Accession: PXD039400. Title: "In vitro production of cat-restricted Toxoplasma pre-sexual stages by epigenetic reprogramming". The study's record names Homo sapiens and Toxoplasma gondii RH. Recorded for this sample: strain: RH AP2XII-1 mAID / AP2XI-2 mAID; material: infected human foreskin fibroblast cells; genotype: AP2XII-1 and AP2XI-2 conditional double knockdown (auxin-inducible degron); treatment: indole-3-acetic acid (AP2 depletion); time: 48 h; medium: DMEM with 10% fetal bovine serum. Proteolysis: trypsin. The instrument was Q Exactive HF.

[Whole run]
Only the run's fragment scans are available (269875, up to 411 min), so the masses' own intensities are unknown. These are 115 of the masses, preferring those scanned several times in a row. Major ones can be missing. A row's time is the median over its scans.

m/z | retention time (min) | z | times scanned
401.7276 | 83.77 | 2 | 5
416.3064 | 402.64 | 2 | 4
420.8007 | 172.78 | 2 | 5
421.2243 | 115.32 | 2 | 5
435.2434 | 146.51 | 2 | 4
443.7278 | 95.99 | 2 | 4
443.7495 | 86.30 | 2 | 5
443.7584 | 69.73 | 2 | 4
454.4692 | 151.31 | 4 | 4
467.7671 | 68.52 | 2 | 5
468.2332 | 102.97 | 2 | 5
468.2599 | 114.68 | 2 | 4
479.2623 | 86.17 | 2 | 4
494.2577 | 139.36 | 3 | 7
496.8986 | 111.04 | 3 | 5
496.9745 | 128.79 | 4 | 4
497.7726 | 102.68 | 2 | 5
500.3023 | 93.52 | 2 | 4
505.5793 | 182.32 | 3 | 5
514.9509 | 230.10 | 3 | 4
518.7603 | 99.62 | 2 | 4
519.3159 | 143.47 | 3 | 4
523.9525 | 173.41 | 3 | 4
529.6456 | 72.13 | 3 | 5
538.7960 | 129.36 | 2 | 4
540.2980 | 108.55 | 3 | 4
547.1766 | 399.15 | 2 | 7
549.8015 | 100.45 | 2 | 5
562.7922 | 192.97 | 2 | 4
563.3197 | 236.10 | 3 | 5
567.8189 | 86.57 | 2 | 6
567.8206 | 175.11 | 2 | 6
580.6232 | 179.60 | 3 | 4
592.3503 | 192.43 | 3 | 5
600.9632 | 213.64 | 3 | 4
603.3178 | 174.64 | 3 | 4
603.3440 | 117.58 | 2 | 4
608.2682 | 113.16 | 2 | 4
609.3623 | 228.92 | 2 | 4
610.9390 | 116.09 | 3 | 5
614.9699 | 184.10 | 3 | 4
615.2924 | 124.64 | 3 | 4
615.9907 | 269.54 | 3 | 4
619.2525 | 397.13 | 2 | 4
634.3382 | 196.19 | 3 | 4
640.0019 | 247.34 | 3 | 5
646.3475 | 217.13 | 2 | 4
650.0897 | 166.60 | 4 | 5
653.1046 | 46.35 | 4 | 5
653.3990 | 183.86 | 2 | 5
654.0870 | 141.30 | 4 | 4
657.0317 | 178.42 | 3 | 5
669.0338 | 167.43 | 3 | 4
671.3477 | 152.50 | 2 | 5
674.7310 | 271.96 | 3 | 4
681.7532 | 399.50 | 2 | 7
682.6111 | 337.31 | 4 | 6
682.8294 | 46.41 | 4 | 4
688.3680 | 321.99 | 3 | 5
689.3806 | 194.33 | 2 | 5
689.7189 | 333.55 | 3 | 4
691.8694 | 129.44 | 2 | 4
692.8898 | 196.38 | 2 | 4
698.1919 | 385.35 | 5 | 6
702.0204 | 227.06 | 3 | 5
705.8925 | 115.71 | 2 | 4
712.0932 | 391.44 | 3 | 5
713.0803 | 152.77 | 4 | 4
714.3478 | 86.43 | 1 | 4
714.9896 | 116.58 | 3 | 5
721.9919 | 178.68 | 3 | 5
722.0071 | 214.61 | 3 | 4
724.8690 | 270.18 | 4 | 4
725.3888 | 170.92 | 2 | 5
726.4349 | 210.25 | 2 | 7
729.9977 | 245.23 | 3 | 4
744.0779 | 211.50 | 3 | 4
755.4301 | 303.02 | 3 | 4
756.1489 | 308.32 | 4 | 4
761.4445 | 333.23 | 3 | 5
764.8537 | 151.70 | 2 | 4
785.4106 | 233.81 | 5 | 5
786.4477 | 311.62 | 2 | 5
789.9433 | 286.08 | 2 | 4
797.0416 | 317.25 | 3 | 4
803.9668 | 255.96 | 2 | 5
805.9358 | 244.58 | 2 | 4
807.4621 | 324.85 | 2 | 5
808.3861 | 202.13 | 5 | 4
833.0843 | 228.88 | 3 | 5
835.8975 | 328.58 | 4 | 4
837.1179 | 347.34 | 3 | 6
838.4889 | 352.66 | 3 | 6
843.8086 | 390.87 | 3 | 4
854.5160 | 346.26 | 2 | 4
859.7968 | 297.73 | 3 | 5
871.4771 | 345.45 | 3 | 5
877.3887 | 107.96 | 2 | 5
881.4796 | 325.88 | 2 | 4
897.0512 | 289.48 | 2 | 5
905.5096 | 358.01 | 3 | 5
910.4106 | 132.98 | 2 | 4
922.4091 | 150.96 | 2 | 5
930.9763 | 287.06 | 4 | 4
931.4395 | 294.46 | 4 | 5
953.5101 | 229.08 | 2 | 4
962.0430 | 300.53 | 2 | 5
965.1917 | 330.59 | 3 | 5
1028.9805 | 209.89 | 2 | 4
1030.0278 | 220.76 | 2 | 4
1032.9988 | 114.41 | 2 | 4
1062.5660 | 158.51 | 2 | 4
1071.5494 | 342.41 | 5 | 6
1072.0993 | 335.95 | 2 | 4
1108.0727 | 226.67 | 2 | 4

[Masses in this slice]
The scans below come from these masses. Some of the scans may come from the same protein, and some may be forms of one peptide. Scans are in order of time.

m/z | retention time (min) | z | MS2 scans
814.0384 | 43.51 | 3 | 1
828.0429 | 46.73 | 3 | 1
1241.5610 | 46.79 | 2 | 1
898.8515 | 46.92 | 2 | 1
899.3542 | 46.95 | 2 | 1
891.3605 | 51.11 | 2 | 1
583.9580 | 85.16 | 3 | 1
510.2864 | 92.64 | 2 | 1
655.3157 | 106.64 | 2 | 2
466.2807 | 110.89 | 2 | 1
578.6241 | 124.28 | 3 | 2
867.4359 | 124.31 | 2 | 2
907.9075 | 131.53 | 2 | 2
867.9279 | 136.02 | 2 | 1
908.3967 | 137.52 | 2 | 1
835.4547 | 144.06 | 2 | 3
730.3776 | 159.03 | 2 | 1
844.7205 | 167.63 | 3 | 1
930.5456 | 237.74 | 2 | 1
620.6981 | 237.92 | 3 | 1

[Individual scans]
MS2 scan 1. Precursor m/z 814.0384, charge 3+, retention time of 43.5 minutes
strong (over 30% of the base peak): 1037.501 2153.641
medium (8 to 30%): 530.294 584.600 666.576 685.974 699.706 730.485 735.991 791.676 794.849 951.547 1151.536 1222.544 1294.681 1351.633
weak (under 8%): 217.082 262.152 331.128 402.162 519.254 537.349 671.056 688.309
Candidate: TDNAQTTSAEAGAANPSGEHPSAGAK
Assignment confidence: 60%
Other contenders: anything else (confidence 40%)
Source protein: Uncharacterized protein (BN1205_076390, B9PL60, Toxoplasma gondii), if the peptide is right
Peak identities:
| m/z | ion |
|---|---|
| 217.082 | b2 |
| 331.128 | b3 |
| 402.162 | b4 |
| 519.254 | y11²⁺ |
| 530.294 | y6 |
| 1037.501 | y11 |
| 1151.536 | y12 |

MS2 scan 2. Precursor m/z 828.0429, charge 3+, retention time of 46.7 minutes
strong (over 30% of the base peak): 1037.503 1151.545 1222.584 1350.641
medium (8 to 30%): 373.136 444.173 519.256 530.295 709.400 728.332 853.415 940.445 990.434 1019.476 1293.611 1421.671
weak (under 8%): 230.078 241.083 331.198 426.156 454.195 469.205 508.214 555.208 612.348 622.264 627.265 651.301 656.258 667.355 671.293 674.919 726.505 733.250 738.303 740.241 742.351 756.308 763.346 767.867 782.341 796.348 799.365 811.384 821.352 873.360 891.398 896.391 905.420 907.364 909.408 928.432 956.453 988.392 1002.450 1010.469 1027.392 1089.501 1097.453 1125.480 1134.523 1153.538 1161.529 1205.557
Candidate: [Acetyl]-TDNAQTTSAEAGAANPSGEHPSAGAK
Assignment confidence: 99%
Source protein: Uncharacterized protein (BN1205_076390, B9PL60, Toxoplasma gondii)
Peak identities:
| m/z | ion |
|---|---|
| 230.078 | int DN |
| 241.083 | b2-H2O |
| 373.136 | b3 |
| 426.156 | b4-H2O |
| 444.173 | b4 |
| 508.214 | int PSGEH |
| 519.256 | y11²⁺ |
| 530.295 | y6 |
| 555.208 | b5-NH3 |
| 656.258 | b6-NH3 |
| 667.355 | y7 |
| 756.308 | b7-H2O |
| 811.384 | y18²⁺ |
| 853.415 | y9 |
| 905.420 | y20²⁺ |
| 940.445 | y10 |
| 1019.476 | y11-H2O |
| 1037.503 | y11 |
| 1134.523 | y12-NH3 |
| 1151.545 | y12 |
| 1161.529 | y25-NH3²⁺ |
| 1205.557 | y13-NH3 |
| 1222.584 | y13 |
| 1293.611 | y14 |
| 1350.641 | y15 |
| 1421.671 | y16 |

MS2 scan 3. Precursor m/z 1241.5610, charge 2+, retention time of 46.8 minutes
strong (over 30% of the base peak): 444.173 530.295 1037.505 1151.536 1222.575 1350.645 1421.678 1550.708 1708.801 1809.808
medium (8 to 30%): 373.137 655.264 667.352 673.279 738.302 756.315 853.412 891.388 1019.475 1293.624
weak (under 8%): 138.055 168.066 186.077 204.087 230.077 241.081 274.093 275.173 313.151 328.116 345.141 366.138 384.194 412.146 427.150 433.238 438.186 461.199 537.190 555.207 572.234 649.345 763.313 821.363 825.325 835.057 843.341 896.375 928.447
The same neutral mass as scan 2, in a different charge state and at about the same time. Recurring here: that scan's y7, y9, y11, y12, y13, y14, y15 and y16.
Candidate: [Acetyl]-TDNAQTTSAEAGAANPSGEHPSAGAK
Assignment confidence: 99%
Source protein: Uncharacterized protein (BN1205_076390, B9PL60, Toxoplasma gondii)
Peak identities:
| m/z | ion |
|---|---|
| 230.077 | int DN |
| 241.081 | b2-H2O |
| 275.173 | y3 |
| 313.151 | int PSAG |
| 345.141 | a3 |
| 373.137 | b3 |
| 427.150 | b4-NH3 |
| 433.238 | y5 |
| 444.173 | b4 |
| 530.295 | y6 |
| 555.207 | b5-NH3 |
| 572.234 | b5 |
| 649.345 | y7-H2O |
| 655.264 | b6-H2O |
| 667.352 | y7 |
| 673.279 | b6 |
| 756.315 | b7-H2O |
| 843.341 | b8-H2O |
| 853.412 | y9 |
| 1019.475 | y11-H2O |
| 1037.505 | y11 |
| 1151.536 | y12 |
| 1222.575 | y13 |
| 1293.624 | y14 |
| 1350.645 | y15 |
| 1421.678 | y16 |
| 1550.708 | y17 |
| 1708.801 | y19 |
| 1809.808 | y20 |

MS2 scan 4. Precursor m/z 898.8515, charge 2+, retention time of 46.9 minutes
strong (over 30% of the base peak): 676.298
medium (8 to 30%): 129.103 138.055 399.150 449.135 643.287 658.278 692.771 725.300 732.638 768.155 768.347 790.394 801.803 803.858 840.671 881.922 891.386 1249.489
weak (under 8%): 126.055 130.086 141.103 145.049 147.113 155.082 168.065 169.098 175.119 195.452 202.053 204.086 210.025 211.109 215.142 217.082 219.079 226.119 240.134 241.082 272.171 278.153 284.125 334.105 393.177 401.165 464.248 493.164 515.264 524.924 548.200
Candidate: AM[Oxidation]DDVDQDSQPADDMK
Assignment confidence: 99%
Source protein: Uncharacterized protein (BN1205_076390, B9PL60, Toxoplasma gondii)
Peak identities:
| m/z | ion |
|---|---|
| 129.103 | y1-H2O |
| 130.086 | y1-NH3 |
| 147.113 | y1 |
| 155.082 | b2-CH4SO |
| 219.079 | b2 |
| 278.153 | y2 |
| 284.125 | int PAD |
| 334.105 | b3 |
| 393.177 | y3 |
| 399.150 | int PADD |
| 449.135 | b4 |
| 548.200 | b5 |
| 658.278 | y6-H2O |
| 676.298 | y6 |
| 891.386 | y8 |
| 1249.489 | y11 |

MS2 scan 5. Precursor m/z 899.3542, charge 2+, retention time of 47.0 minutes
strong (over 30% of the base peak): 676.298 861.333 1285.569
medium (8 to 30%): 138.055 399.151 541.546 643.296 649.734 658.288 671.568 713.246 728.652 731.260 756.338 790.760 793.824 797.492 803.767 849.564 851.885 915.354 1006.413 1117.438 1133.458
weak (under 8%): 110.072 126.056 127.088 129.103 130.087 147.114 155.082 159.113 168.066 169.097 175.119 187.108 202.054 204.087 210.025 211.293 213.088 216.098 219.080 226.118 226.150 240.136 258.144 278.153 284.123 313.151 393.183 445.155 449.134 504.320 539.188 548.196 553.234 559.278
Candidate: AM[Oxidation]DDVDQDSQPADDMK at M+1
Assignment confidence: 99%
Source protein: Uncharacterized protein (BN1205_076390, B9PL60, Toxoplasma gondii)
Peak identities:
| m/z | ion |
|---|---|
| 129.103 | y1-H2O |
| 130.087 | y1-NH3 |
| 147.114 | y1 |
| 155.082 | b2-CH4SO |
| 219.080 | b2 |
| 278.153 | y2 |
| 284.123 | int PAD |
| 313.151 | int SQP |
| 393.183 | y3 |
| 399.151 | int PADD |
| 445.155 | int DDVD |
| 449.134 | b4 |
| 548.196 | b5 |
| 658.288 | y6-H2O |
| 676.298 | y6 |
| 1006.413 | y9 |
| 1117.438 | y10-NH3 |

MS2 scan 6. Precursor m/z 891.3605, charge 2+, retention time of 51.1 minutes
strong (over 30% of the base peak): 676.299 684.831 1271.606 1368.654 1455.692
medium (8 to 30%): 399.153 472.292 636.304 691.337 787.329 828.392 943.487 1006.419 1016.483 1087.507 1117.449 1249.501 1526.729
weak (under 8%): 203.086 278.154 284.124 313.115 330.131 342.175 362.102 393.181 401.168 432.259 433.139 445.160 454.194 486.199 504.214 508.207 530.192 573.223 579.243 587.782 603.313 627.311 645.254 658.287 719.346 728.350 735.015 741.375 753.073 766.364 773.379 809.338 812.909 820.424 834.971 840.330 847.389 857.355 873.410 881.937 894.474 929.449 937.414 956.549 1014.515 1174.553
Candidate: AMDDVDQDSQPADDMK at M+1
Assignment confidence: 99%
Source protein: Uncharacterized protein (BN1205_076390, B9PL60, Toxoplasma gondii)
Peak identities:
| m/z | ion |
|---|---|
| 203.086 | b2 |
| 278.154 | y2 |
| 284.124 | int PAD |
| 330.131 | int DDV |
| 362.102 | int MDD |
| 393.181 | y3 |
| 399.153 | int PADD |
| 433.139 | b4 |
| 445.160 | int DDVD |
| 508.207 | y4 |
| 530.192 | int PADDM |
| 579.243 | y5 |
| 658.287 | y6-H2O |
| 676.299 | y6 |
| 787.329 | y7-NH3 |
| 1006.419 | y9 |
| 1117.449 | y10-NH3 |
| 1249.501 | y11 |

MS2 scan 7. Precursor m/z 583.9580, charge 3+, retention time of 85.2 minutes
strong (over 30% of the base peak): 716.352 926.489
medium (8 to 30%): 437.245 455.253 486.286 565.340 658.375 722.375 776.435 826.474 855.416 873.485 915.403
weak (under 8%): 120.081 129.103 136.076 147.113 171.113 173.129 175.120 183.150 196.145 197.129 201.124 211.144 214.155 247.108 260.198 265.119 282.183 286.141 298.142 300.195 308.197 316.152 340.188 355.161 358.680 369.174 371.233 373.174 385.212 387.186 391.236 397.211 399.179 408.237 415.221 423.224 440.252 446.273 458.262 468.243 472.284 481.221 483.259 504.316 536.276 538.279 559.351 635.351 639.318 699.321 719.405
Candidate: THNGAFTGEISVEM[Oxidation]IK
Assignment confidence: 90%
Source protein: Triosephosphate isomerase (BN1205_066900, B9PMJ9, Toxoplasma gondii)
Peak identities:
| m/z | ion |
|---|---|
| 120.081 | F immonium |
| 129.103 | y1-H2O |
| 147.113 | y1 |
| 260.198 | y2 |
| 481.221 | b5 |
| 536.276 | y4 |
| 635.351 | y5 |
| 658.375 | y6-CH4SO |
| 722.375 | y6 |
| 915.403 | b9 |

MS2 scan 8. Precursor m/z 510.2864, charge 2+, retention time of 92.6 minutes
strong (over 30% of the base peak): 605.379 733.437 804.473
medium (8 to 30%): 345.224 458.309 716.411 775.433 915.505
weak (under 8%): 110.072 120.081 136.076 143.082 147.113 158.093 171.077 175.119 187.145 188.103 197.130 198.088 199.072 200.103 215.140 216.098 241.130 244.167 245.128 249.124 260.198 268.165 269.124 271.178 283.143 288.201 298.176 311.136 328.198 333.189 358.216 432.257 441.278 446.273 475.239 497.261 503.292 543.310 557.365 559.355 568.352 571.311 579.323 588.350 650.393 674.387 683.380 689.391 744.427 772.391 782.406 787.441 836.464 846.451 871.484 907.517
Candidate: NTAQFLGLR
Assignment confidence: 99%
Source protein: Uncharacterized protein (BN1205_076390, B9PL60, Toxoplasma gondii)
Peak identities:
| m/z | ion |
|---|---|
| 120.081 | F immonium |
| 158.093 | y1-NH3 |
| 175.119 | y1 |
| 188.103 | a2 |
| 198.088 | b2-H2O |
| 199.072 | b2-NH3 |
| 200.103 | int AQ |
| 216.098 | b2 |
| 269.124 | b3-H2O |
| 271.178 | y2-NH3 |
| 288.201 | y2 |
| 328.198 | y3-NH3 |
| 345.224 | y3 |
| 441.278 | y4-NH3 |
| 458.309 | y4 |
| 588.350 | y5-NH3 |
| 605.379 | y5 |
| 716.411 | y6-NH3 |
| 733.437 | y6 |
| 787.441 | y7-NH3 |
| 804.473 | y7 |

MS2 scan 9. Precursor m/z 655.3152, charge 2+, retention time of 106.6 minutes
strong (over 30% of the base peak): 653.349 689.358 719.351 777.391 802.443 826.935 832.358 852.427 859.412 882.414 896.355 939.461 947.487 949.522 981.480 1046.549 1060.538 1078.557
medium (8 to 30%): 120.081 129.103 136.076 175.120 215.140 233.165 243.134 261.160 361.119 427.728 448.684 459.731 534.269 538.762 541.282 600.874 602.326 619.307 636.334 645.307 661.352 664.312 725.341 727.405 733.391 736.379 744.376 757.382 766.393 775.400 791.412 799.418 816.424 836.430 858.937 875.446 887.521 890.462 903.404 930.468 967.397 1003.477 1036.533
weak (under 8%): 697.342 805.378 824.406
Candidate: C[Carbamidomethyl]AEFLSLANER
Assignment confidence: 99%
Source protein: Uncharacterized protein (BN1205_076390, B9PL60, Toxoplasma gondii)
Peak identities:
| m/z | ion |
|---|---|
| 120.081 | F immonium |
| 175.120 | y1 |
| 361.119 | b3 |
| 602.326 | y5 |
| 689.358 | y6 |
| 802.443 | y7 |
| 949.522 | y8 |
| 1060.538 | y9-H2O |
| 1078.557 | y9 |

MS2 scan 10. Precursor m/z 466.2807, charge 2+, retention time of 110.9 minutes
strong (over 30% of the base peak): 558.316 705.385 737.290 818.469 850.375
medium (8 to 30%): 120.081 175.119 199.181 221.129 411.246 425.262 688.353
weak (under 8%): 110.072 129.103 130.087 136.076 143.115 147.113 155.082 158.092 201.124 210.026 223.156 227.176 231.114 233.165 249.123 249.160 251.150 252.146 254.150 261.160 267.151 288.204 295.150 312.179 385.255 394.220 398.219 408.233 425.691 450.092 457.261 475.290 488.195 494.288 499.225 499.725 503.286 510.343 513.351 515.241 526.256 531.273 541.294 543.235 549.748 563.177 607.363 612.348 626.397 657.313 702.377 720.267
Candidate: ILFFVHR
Assignment confidence: 99%
Source protein: Uncharacterized protein (BN1205_076390, B9PL60, Toxoplasma gondii)
Peak identities:
| m/z | ion |
|---|---|
| 110.072 | H immonium |
| 120.081 | F immonium |
| 158.092 | y1-NH3 |
| 175.119 | y1 |
| 199.181 | a2 |
| 227.176 | b2 |
| 233.165 | int LF-CO |
| 261.160 | int LF |
| 295.150 | y2-NH3 |
| 312.179 | y2 |
| 394.220 | y3-NH3 |
| 411.246 | y3 |
| 531.273 | int FFVH |
| 541.294 | y4-NH3 |
| 558.316 | y4 |
| 688.353 | y5-NH3 |
| 705.385 | y5 |
| 818.469 | y6 |

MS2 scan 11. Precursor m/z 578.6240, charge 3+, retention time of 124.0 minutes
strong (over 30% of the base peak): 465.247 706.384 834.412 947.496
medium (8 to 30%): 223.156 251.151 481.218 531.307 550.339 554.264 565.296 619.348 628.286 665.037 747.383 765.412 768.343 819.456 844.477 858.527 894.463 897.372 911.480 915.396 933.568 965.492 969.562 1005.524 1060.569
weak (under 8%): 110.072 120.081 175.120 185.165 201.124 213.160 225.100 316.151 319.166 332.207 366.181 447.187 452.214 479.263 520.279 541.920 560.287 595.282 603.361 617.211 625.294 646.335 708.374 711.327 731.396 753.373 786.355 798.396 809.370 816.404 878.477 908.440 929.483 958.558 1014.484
Relative to scan 7, the neutral mass is about 16.00 Da lighter. Recurring here: that scan's b5 and b9. Moved by the same mass: that scan's y4 to 520.279, y5 to 619.348, y6 to 706.384.
Candidate: THNGAFTGEISVEMIK
Assignment confidence: 99%
Source protein: Triosephosphate isomerase (BN1205_066900, B9PMJ9, Toxoplasma gondii)
Peak identities:
| m/z | ion |
|---|---|
| 110.072 | H immonium |
| 120.081 | F immonium |
| 316.151 | int SVE |
| 481.218 | b5 |
| 520.279 | y4 |
| 619.348 | y5 |
| 628.286 | b6 |
| 706.384 | y6 |
| 711.327 | b7-H2O |
| 768.343 | b8-H2O |
| 786.355 | b8 |
| 819.456 | y7 |
| 897.372 | b9-H2O |
| 915.396 | b9 |
| 1005.524 | y9 |

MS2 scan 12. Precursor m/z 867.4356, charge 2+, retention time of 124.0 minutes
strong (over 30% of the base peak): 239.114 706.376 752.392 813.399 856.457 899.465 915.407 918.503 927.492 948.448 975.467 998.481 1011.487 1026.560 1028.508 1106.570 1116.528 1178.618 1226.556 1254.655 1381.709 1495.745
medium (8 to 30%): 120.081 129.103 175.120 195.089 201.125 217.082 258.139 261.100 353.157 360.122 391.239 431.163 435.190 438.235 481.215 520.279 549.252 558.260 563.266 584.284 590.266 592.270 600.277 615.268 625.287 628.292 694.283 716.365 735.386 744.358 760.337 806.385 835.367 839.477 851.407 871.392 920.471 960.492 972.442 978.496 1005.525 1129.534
The same neutral mass as scan 11, in a different charge state and at about the same time. The peaks in common include that scan's b5, b6, b9, y4, y6 and y9.
Candidate: THNGAFTGEISVEMIK
Assignment confidence: 99%
Source protein: Triosephosphate isomerase (BN1205_066900, B9PMJ9, Toxoplasma gondii)
Peak identities:
| m/z | ion |
|---|---|
| 120.081 | F immonium |
| 129.103 | y1-H2O |
| 239.114 | b2 |
| 353.157 | b3 |
| 391.239 | y3 |
| 435.190 | int FTGE |
| 481.215 | b5 |
| 520.279 | y4 |
| 549.252 | b11-H2O²⁺ |
| 558.260 | b11²⁺ |
| 628.292 | b6 |
| 706.376 | y6 |
| 915.407 | b9 |
| 1005.525 | y9 |
| 1106.570 | y10 |
| 1381.709 | y13 |
| 1495.745 | y14 |

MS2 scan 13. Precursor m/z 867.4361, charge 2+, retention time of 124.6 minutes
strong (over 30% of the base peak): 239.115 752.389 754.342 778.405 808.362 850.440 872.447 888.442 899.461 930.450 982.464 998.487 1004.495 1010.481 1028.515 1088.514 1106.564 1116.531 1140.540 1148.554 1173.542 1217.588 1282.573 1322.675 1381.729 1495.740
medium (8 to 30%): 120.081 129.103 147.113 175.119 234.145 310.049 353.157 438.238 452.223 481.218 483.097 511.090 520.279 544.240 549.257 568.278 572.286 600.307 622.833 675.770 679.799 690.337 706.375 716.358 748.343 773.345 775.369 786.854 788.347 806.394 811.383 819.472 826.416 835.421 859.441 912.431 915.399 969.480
The same precursor as scan 12. The peaks in common include scan 12's b3, b5, b9, y4, y6, y10, y13 and y14.
Candidate: THNGAFTGEISVEMIK
Assignment confidence: 99%
Source protein: Triosephosphate isomerase (BN1205_066900, B9PMJ9, Toxoplasma gondii)
Peak identities:
| m/z | ion |
|---|---|
| 120.081 | F immonium |
| 129.103 | y1-H2O |
| 147.113 | y1 |
| 239.115 | b2 |
| 353.157 | b3 |
| 481.218 | b5 |
| 520.279 | y4 |
| 549.257 | b11-H2O²⁺ |
| 706.375 | y6 |
| 819.472 | y7 |
| 915.399 | b9 |
| 1010.481 | b10-H2O |
| 1106.564 | y10 |
| 1381.729 | y13 |
| 1495.740 | y14 |

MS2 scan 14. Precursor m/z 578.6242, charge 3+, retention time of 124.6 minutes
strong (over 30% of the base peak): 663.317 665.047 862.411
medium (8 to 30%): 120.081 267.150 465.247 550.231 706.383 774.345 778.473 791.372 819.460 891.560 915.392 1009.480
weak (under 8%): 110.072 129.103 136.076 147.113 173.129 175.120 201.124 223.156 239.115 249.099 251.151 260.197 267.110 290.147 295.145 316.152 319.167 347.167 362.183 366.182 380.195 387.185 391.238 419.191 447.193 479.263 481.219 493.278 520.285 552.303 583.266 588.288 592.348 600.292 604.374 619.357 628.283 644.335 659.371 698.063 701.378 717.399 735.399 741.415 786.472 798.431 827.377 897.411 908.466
The same precursor as scan 11. Recurring here: scan 11's b5, b6, b9, y4, y5, y6 and y7.
Candidate: THNGAFTGEISVEMIK
Assignment confidence: 99%
Source protein: Triosephosphate isomerase (BN1205_066900, B9PMJ9, Toxoplasma gondii)
Peak identities:
| m/z | ion |
|---|---|
| 110.072 | H immonium |
| 120.081 | F immonium |
| 129.103 | y1-H2O |
| 147.113 | y1 |
| 239.115 | b2 |
| 260.197 | y2 |
| 316.152 | int SVE |
| 387.185 | int GEIS |
| 391.238 | y3 |
| 447.193 | int SVEM |
| 481.219 | b5 |
| 520.285 | y4 |
| 600.292 | a6 |
| 619.357 | y5 |
| 628.283 | b6 |
| 663.317 | b13-H2O²⁺ |
| 706.383 | y6 |
| 819.460 | y7 |
| 915.392 | b9 |
Likely co-fragmented peptide: FFAQLMEDR [z=2] - y1 175.120, y2 290.147, b2 295.145, b3 366.182, y3 419.191, y4 550.231, y6 791.372, y7 862.411, y8 1009.480

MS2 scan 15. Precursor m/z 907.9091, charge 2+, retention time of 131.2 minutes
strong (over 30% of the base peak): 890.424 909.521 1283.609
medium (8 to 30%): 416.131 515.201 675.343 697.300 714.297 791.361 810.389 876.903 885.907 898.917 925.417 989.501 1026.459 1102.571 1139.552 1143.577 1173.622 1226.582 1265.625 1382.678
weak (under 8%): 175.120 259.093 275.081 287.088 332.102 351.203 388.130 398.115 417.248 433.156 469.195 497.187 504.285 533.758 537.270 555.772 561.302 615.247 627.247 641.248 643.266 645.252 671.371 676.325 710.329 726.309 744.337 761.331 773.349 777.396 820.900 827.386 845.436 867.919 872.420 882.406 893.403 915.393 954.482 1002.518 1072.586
Candidate: C[Carbamidomethyl]NGTVGSITDLC[Carbamidomethyl]GEFGK
Assignment confidence: 99%
Source protein: Triosephosphate isomerase (BN1205_066900, B9PMJ9, Toxoplasma gondii)
Peak identities:
| m/z | ion |
|---|---|
| 275.081 | b2 |
| 332.102 | b3 |
| 351.203 | y3 |
| 416.131 | b4-NH3 |
| 433.156 | b4 |
| 515.201 | b5-NH3 |
| 537.270 | y5 |
| 697.300 | y6 |
| 810.389 | y7 |
| 890.424 | b9 |
| 898.917 | prec-H2O²⁺ |
| 925.417 | y8 |
| 1026.459 | y9 |
| 1139.552 | y10 |
| 1226.582 | y11 |
| 1283.609 | y12 |
| 1382.678 | y13 |

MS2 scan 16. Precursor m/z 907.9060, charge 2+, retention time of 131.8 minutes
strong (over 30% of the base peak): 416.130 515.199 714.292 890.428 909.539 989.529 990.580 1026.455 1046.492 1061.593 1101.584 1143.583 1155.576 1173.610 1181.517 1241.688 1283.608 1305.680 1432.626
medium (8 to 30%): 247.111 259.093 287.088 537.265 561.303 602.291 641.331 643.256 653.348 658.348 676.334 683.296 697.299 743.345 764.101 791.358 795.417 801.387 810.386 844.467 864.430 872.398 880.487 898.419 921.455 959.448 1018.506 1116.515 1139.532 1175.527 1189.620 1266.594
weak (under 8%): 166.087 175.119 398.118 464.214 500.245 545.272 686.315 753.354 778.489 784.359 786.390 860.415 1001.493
The same precursor as scan 15. Recurring here: that scan's y5, y6, y7, y9, y10 and y12.
Candidate: C[Carbamidomethyl]NGTVGSITDLC[Carbamidomethyl]GEFGK
Assignment confidence: 90%
Source protein: Triosephosphate isomerase (BN1205_066900, B9PMJ9, Toxoplasma gondii)
Peak identities:
| m/z | ion |
|---|---|
| 416.130 | b4-NH3 |
| 515.199 | b5-NH3 |
| 537.265 | y5 |
| 697.299 | y6 |
| 810.386 | y7 |
| 872.398 | b9-H2O |
| 1026.455 | y9 |
| 1139.532 | y10 |
| 1283.608 | y12 |

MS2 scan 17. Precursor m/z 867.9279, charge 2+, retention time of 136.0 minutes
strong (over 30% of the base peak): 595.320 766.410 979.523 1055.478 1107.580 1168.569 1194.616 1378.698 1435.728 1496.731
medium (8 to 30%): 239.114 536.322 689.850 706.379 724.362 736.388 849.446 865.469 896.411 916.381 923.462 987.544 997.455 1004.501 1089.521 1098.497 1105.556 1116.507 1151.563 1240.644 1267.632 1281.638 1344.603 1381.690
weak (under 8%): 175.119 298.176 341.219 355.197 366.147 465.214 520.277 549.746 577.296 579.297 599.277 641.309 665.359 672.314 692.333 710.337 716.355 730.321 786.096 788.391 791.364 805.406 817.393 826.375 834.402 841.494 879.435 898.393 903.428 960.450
Against scan 13, this peptide measures about 0.98 Da heavier. The peaks in common include scan 13's b2, y4 and y6. Moved by the same mass: that scan's b9 to 916.381, y14 to 1496.731.
Candidate: THN[Deamidated]GAFTGEISVEMIK
Assignment confidence: 99%
Source protein: Triosephosphate isomerase (BN1205_066900, B9PMJ9, Toxoplasma gondii)
Peak identities:
| m/z | ion |
|---|---|
| 239.114 | b2 |
| 520.277 | y4 |
| 549.746 | b11-H2O²⁺ |
| 599.277 | b12-H2O²⁺ |
| 706.379 | y6 |
| 730.321 | b7 |
| 817.393 | y15²⁺ |
| 916.381 | b9 |
| 1098.497 | b11-H2O |
| 1116.507 | b11 |
| 1344.603 | b13 |
| 1381.690 | y13 |
| 1496.731 | y14 |

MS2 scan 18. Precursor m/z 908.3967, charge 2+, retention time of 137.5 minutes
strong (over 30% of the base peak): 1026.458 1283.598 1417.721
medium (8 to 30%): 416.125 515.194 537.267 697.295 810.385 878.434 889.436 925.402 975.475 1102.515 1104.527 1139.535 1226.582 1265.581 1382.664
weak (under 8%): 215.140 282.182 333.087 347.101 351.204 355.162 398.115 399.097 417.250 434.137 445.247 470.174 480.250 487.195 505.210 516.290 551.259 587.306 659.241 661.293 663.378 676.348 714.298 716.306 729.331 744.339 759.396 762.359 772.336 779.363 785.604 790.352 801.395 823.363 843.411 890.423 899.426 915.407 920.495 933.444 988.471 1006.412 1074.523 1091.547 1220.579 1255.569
Against scan 15, this peptide measures about 0.98 Da heavier. Shared peaks include scan 15's y6, y7, y8, y9, y10, y11, y12 and y13. Shifted by that mass: that scan's b3 to 333.087, b4 to 434.137.
Candidate: C[Carbamidomethyl]N[Deamidated]GTVGSITDLC[Carbamidomethyl]GEFGK
Assignment confidence: 98%
Source protein: Triosephosphate isomerase (BN1205_066900, B9PMJ9, Toxoplasma gondii)
Peak identities:
| m/z | ion |
|---|---|
| 215.140 | int IT |
| 333.087 | b3 |
| 347.101 | int C[Carbamidomethyl]GE |
| 351.204 | y3 |
| 416.125 | b4-H2O |
| 434.137 | b4 |
| 480.250 | y4 |
| 505.210 | y9-NH3²⁺ |
| 515.194 | b5-H2O |
| 537.267 | y5 |
| 659.241 | b7-H2O |
| 697.295 | y6 |
| 762.359 | y15-NH3²⁺ |
| 772.336 | b8-H2O |
| 790.352 | b8 |
| 810.385 | y7 |
| 925.402 | y8 |
| 1006.412 | b10 |
| 1026.458 | y9 |
| 1139.535 | y10 |
| 1226.582 | y11 |
| 1265.581 | y12-H2O |
| 1283.598 | y12 |
| 1382.664 | y13 |

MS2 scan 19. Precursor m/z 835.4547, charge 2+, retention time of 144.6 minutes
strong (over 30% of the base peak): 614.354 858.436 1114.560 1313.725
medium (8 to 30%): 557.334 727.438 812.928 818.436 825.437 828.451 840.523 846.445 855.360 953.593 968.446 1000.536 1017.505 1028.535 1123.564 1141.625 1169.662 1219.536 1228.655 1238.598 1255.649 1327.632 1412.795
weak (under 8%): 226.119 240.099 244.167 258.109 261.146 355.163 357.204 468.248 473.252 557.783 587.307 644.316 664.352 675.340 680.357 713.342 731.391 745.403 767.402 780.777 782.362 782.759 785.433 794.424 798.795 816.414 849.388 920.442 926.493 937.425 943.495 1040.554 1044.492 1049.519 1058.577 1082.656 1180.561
Candidate: EQVGSSELLLGPAEIK
Assignment confidence: 99%
Source protein: Uncharacterized protein (BN1205_076390, B9PL60, Toxoplasma gondii)
Peak identities:
| m/z | ion |
|---|---|
| 226.119 | int GPA |
| 240.099 | b2-H2O |
| 258.109 | b2 |
| 355.163 | int GPAE |
| 557.334 | y5 |
| 614.354 | y6 |
| 727.438 | y7 |
| 840.523 | y8 |
| 953.593 | y9 |
| 1082.656 | y10 |
| 1169.662 | y11 |
| 1313.725 | y13 |
| 1412.795 | y14 |

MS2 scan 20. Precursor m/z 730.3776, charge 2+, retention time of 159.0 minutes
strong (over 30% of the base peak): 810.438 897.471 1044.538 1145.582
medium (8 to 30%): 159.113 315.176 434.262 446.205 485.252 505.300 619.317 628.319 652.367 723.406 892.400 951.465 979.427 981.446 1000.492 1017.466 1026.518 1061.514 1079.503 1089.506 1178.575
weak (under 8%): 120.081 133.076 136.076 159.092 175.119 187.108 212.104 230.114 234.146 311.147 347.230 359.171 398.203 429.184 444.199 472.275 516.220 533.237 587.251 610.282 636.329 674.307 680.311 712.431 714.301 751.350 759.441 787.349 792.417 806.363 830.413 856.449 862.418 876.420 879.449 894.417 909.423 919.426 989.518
Candidate: SVQTFSSAFASLSK
Assignment confidence: 99%
Source protein: Uncharacterized protein (BN1205_076390, B9PL60, Toxoplasma gondii)
Peak identities:
| m/z | ion |
|---|---|
| 120.081 | F immonium |
| 159.113 | a2 |
| 187.108 | b2 |
| 212.104 | int QT-H2O |
| 230.114 | int QT |
| 234.146 | y2 |
| 347.230 | y3 |
| 398.203 | b4-H2O |
| 434.262 | y4 |
| 505.300 | y5 |
| 628.319 | y12-H2O²⁺ |
| 652.367 | y6 |
| 723.406 | y7 |
| 810.438 | y8 |
| 897.471 | y9 |
| 1044.538 | y10 |
| 1145.582 | y11 |

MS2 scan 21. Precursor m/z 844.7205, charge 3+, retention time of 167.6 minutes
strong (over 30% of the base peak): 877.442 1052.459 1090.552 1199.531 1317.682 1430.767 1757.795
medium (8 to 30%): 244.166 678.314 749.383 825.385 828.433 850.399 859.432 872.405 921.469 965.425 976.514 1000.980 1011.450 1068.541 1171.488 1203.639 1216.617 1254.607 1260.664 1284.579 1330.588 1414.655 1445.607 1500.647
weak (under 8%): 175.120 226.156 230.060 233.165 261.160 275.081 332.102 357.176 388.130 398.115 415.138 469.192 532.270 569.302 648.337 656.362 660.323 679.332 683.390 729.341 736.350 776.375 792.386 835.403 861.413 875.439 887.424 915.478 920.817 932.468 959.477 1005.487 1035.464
Relative to scan 15, this peptide measures about 717.34 Da heavier. Shared peaks include scan 15's b2 and b3. Shifted by that mass: scan 15's y3 to 1068.541 (y9 here), y5 to 1254.607 (y11 here), y6 to 1414.655 (y12 here).
Candidate: C[Carbamidomethyl]NGTVGSITDLC[Carbamidomethyl]GEFGKTEFDPK
Assignment confidence: 90%
Source protein: Triosephosphate isomerase (BN1205_066900, B9PMJ9, Toxoplasma gondii)
Peak identities:
| m/z | ion |
|---|---|
| 226.156 | y2-H2O |
| 244.166 | y2 |
| 275.081 | b2 |
| 332.102 | b3 |
| 415.138 | b4-H2O |
| 736.350 | y6 |
| 872.405 | y15²⁺ |
| 921.469 | y8 |
| 1000.980 | y18²⁺ |
| 1068.541 | y9 |
| 1254.607 | y11 |
| 1414.655 | y12 |

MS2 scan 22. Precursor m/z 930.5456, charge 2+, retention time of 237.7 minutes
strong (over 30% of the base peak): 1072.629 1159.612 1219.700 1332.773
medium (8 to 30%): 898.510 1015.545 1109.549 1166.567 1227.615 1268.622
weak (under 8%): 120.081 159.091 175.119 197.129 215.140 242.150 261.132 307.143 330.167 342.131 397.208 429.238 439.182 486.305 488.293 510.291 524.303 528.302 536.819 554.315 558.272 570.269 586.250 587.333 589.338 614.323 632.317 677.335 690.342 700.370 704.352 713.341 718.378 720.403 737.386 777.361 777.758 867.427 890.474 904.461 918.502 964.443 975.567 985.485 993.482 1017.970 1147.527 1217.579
Candidate: TIDVVIFPPALHAPLTR
Assignment confidence: 99%
Source protein: Triosephosphate isomerase (BN1205_066900, B9PMJ9, Toxoplasma gondii)
Peak identities:
| m/z | ion |
|---|---|
| 120.081 | F immonium |
| 175.119 | y1 |
| 197.129 | b2-H2O |
| 215.140 | b2 |
| 330.167 | b3 |
| 429.238 | b4 |
| 486.305 | y4 |
| 488.293 | y9²⁺ |
| 510.291 | b5-H2O |
| 528.302 | b5 |
| 536.819 | y10²⁺ |
| 587.333 | int PPALHA |
| 975.567 | y9 |
| 1072.629 | y10 |
| 1219.700 | y11 |
| 1332.773 | y12 |

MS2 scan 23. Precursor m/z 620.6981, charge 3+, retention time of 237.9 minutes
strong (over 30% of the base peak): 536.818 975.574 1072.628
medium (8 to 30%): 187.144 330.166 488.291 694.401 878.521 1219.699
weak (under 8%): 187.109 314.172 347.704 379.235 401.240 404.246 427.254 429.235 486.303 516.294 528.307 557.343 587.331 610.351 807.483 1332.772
The same neutral mass as scan 22, in a different charge state and at about the same time. The peaks in common include scan 22's b5, y4, y9, y9²⁺, y10, y10²⁺, y11 and y12.
Candidate: TIDVVIFPPALHAPLTR
Assignment confidence: 99%
Source protein: Triosephosphate isomerase (BN1205_066900, B9PMJ9, Toxoplasma gondii)
Peak identities:
| m/z | ion |
|---|---|
| 187.144 | a2 |
| 314.172 | int DVV |
| 330.166 | b3 |
| 347.704 | y6²⁺ |
| 379.235 | int PPAL |
| 401.240 | a4 |
| 404.246 | y7²⁺ |
| 427.254 | int IDVV |
| 429.235 | b4 |
| 486.303 | y4 |
| 488.291 | y9²⁺ |
| 516.294 | int PPALH |
| 528.307 | b5 |
| 536.818 | y10²⁺ |
| 557.343 | y5 |
| 587.331 | int PPALHA |
| 610.351 | y11²⁺ |
| 694.401 | y6 |
| 807.483 | y7 |
| 878.521 | y8 |
| 975.574 | y9 |
| 1072.628 | y10 |
| 1219.699 | y11 |
| 1332.772 | y12 |

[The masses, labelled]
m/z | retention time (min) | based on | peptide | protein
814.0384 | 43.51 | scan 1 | TDNAQTTSAEAGAANPSGEHPSAGAK (uncertain) | Uncharacterized protein (B9PL60), if the peptide is right
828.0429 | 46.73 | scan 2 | [Acetyl]-TDNAQTTSAEAGAANPSGEHPSAGAK | Uncharacterized protein (B9PL60)
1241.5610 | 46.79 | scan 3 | [Acetyl]-TDNAQTTSAEAGAANPSGEHPSAGAK | Uncharacterized protein (B9PL60)
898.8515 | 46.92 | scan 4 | AM[Oxidation]DDVDQDSQPADDMK | Uncharacterized protein (B9PL60)
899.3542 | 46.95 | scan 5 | AM[Oxidation]DDVDQDSQPADDMK at M+1 | Uncharacterized protein (B9PL60)
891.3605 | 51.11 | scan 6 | AMDDVDQDSQPADDMK at M+1 | Uncharacterized protein (B9PL60)
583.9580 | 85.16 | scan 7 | THNGAFTGEISVEM[Oxidation]IK | Triosephosphate isomerase (B9PMJ9)
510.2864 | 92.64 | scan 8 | NTAQFLGLR | Uncharacterized protein (B9PL60)
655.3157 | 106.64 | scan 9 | C[Carbamidomethyl]AEFLSLANER | Uncharacterized protein (B9PL60)
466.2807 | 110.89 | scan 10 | ILFFVHR | Uncharacterized protein (B9PL60)
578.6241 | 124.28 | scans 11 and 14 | THNGAFTGEISVEMIK | Triosephosphate isomerase (B9PMJ9)
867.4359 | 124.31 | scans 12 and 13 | THNGAFTGEISVEMIK | Triosephosphate isomerase (B9PMJ9)
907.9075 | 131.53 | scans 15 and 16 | C[Carbamidomethyl]NGTVGSITDLC[Carbamidomethyl]GEFGK | Triosephosphate isomerase (B9PMJ9)
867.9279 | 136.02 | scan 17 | THN[Deamidated]GAFTGEISVEMIK | Triosephosphate isomerase (B9PMJ9)
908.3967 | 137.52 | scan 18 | C[Carbamidomethyl]N[Deamidated]GTVGSITDLC[Carbamidomethyl]GEFGK | Triosephosphate isomerase (B9PMJ9)
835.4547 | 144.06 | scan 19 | EQVGSSELLLGPAEIK | Uncharacterized protein (B9PL60)
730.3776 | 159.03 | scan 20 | SVQTFSSAFASLSK | Uncharacterized protein (B9PL60)
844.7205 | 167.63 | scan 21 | C[Carbamidomethyl]NGTVGSITDLC[Carbamidomethyl]GEFGKTEFDPK | Triosephosphate isomerase (B9PMJ9)
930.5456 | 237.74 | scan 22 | TIDVVIFPPALHAPLTR | Triosephosphate isomerase (B9PMJ9)
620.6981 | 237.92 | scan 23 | TIDVVIFPPALHAPLTR | Triosephosphate isomerase (B9PMJ9)

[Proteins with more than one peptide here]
- Scans 2, 3, 4, 5, 6, 8, 9, 10, 19 and 20: 7 peptides of Uncharacterized protein (BN1205_076390, B9PL60, Toxoplasma gondii). These scans cover residues 2-27, 45-60, 150-179, 297-303, 357-365 and 387-397 of its 408 residues. Scan 1 may belong here too.
- Scans 7, 11, 12, 13, 14, 15, 16, 17, 18, 21, 22 and 23: 4 peptides of Triosephosphate isomerase (BN1205_066900, B9PMJ9, Toxoplasma gondii). These scans cover residues 13-52 and 69-84 of its 253 residues.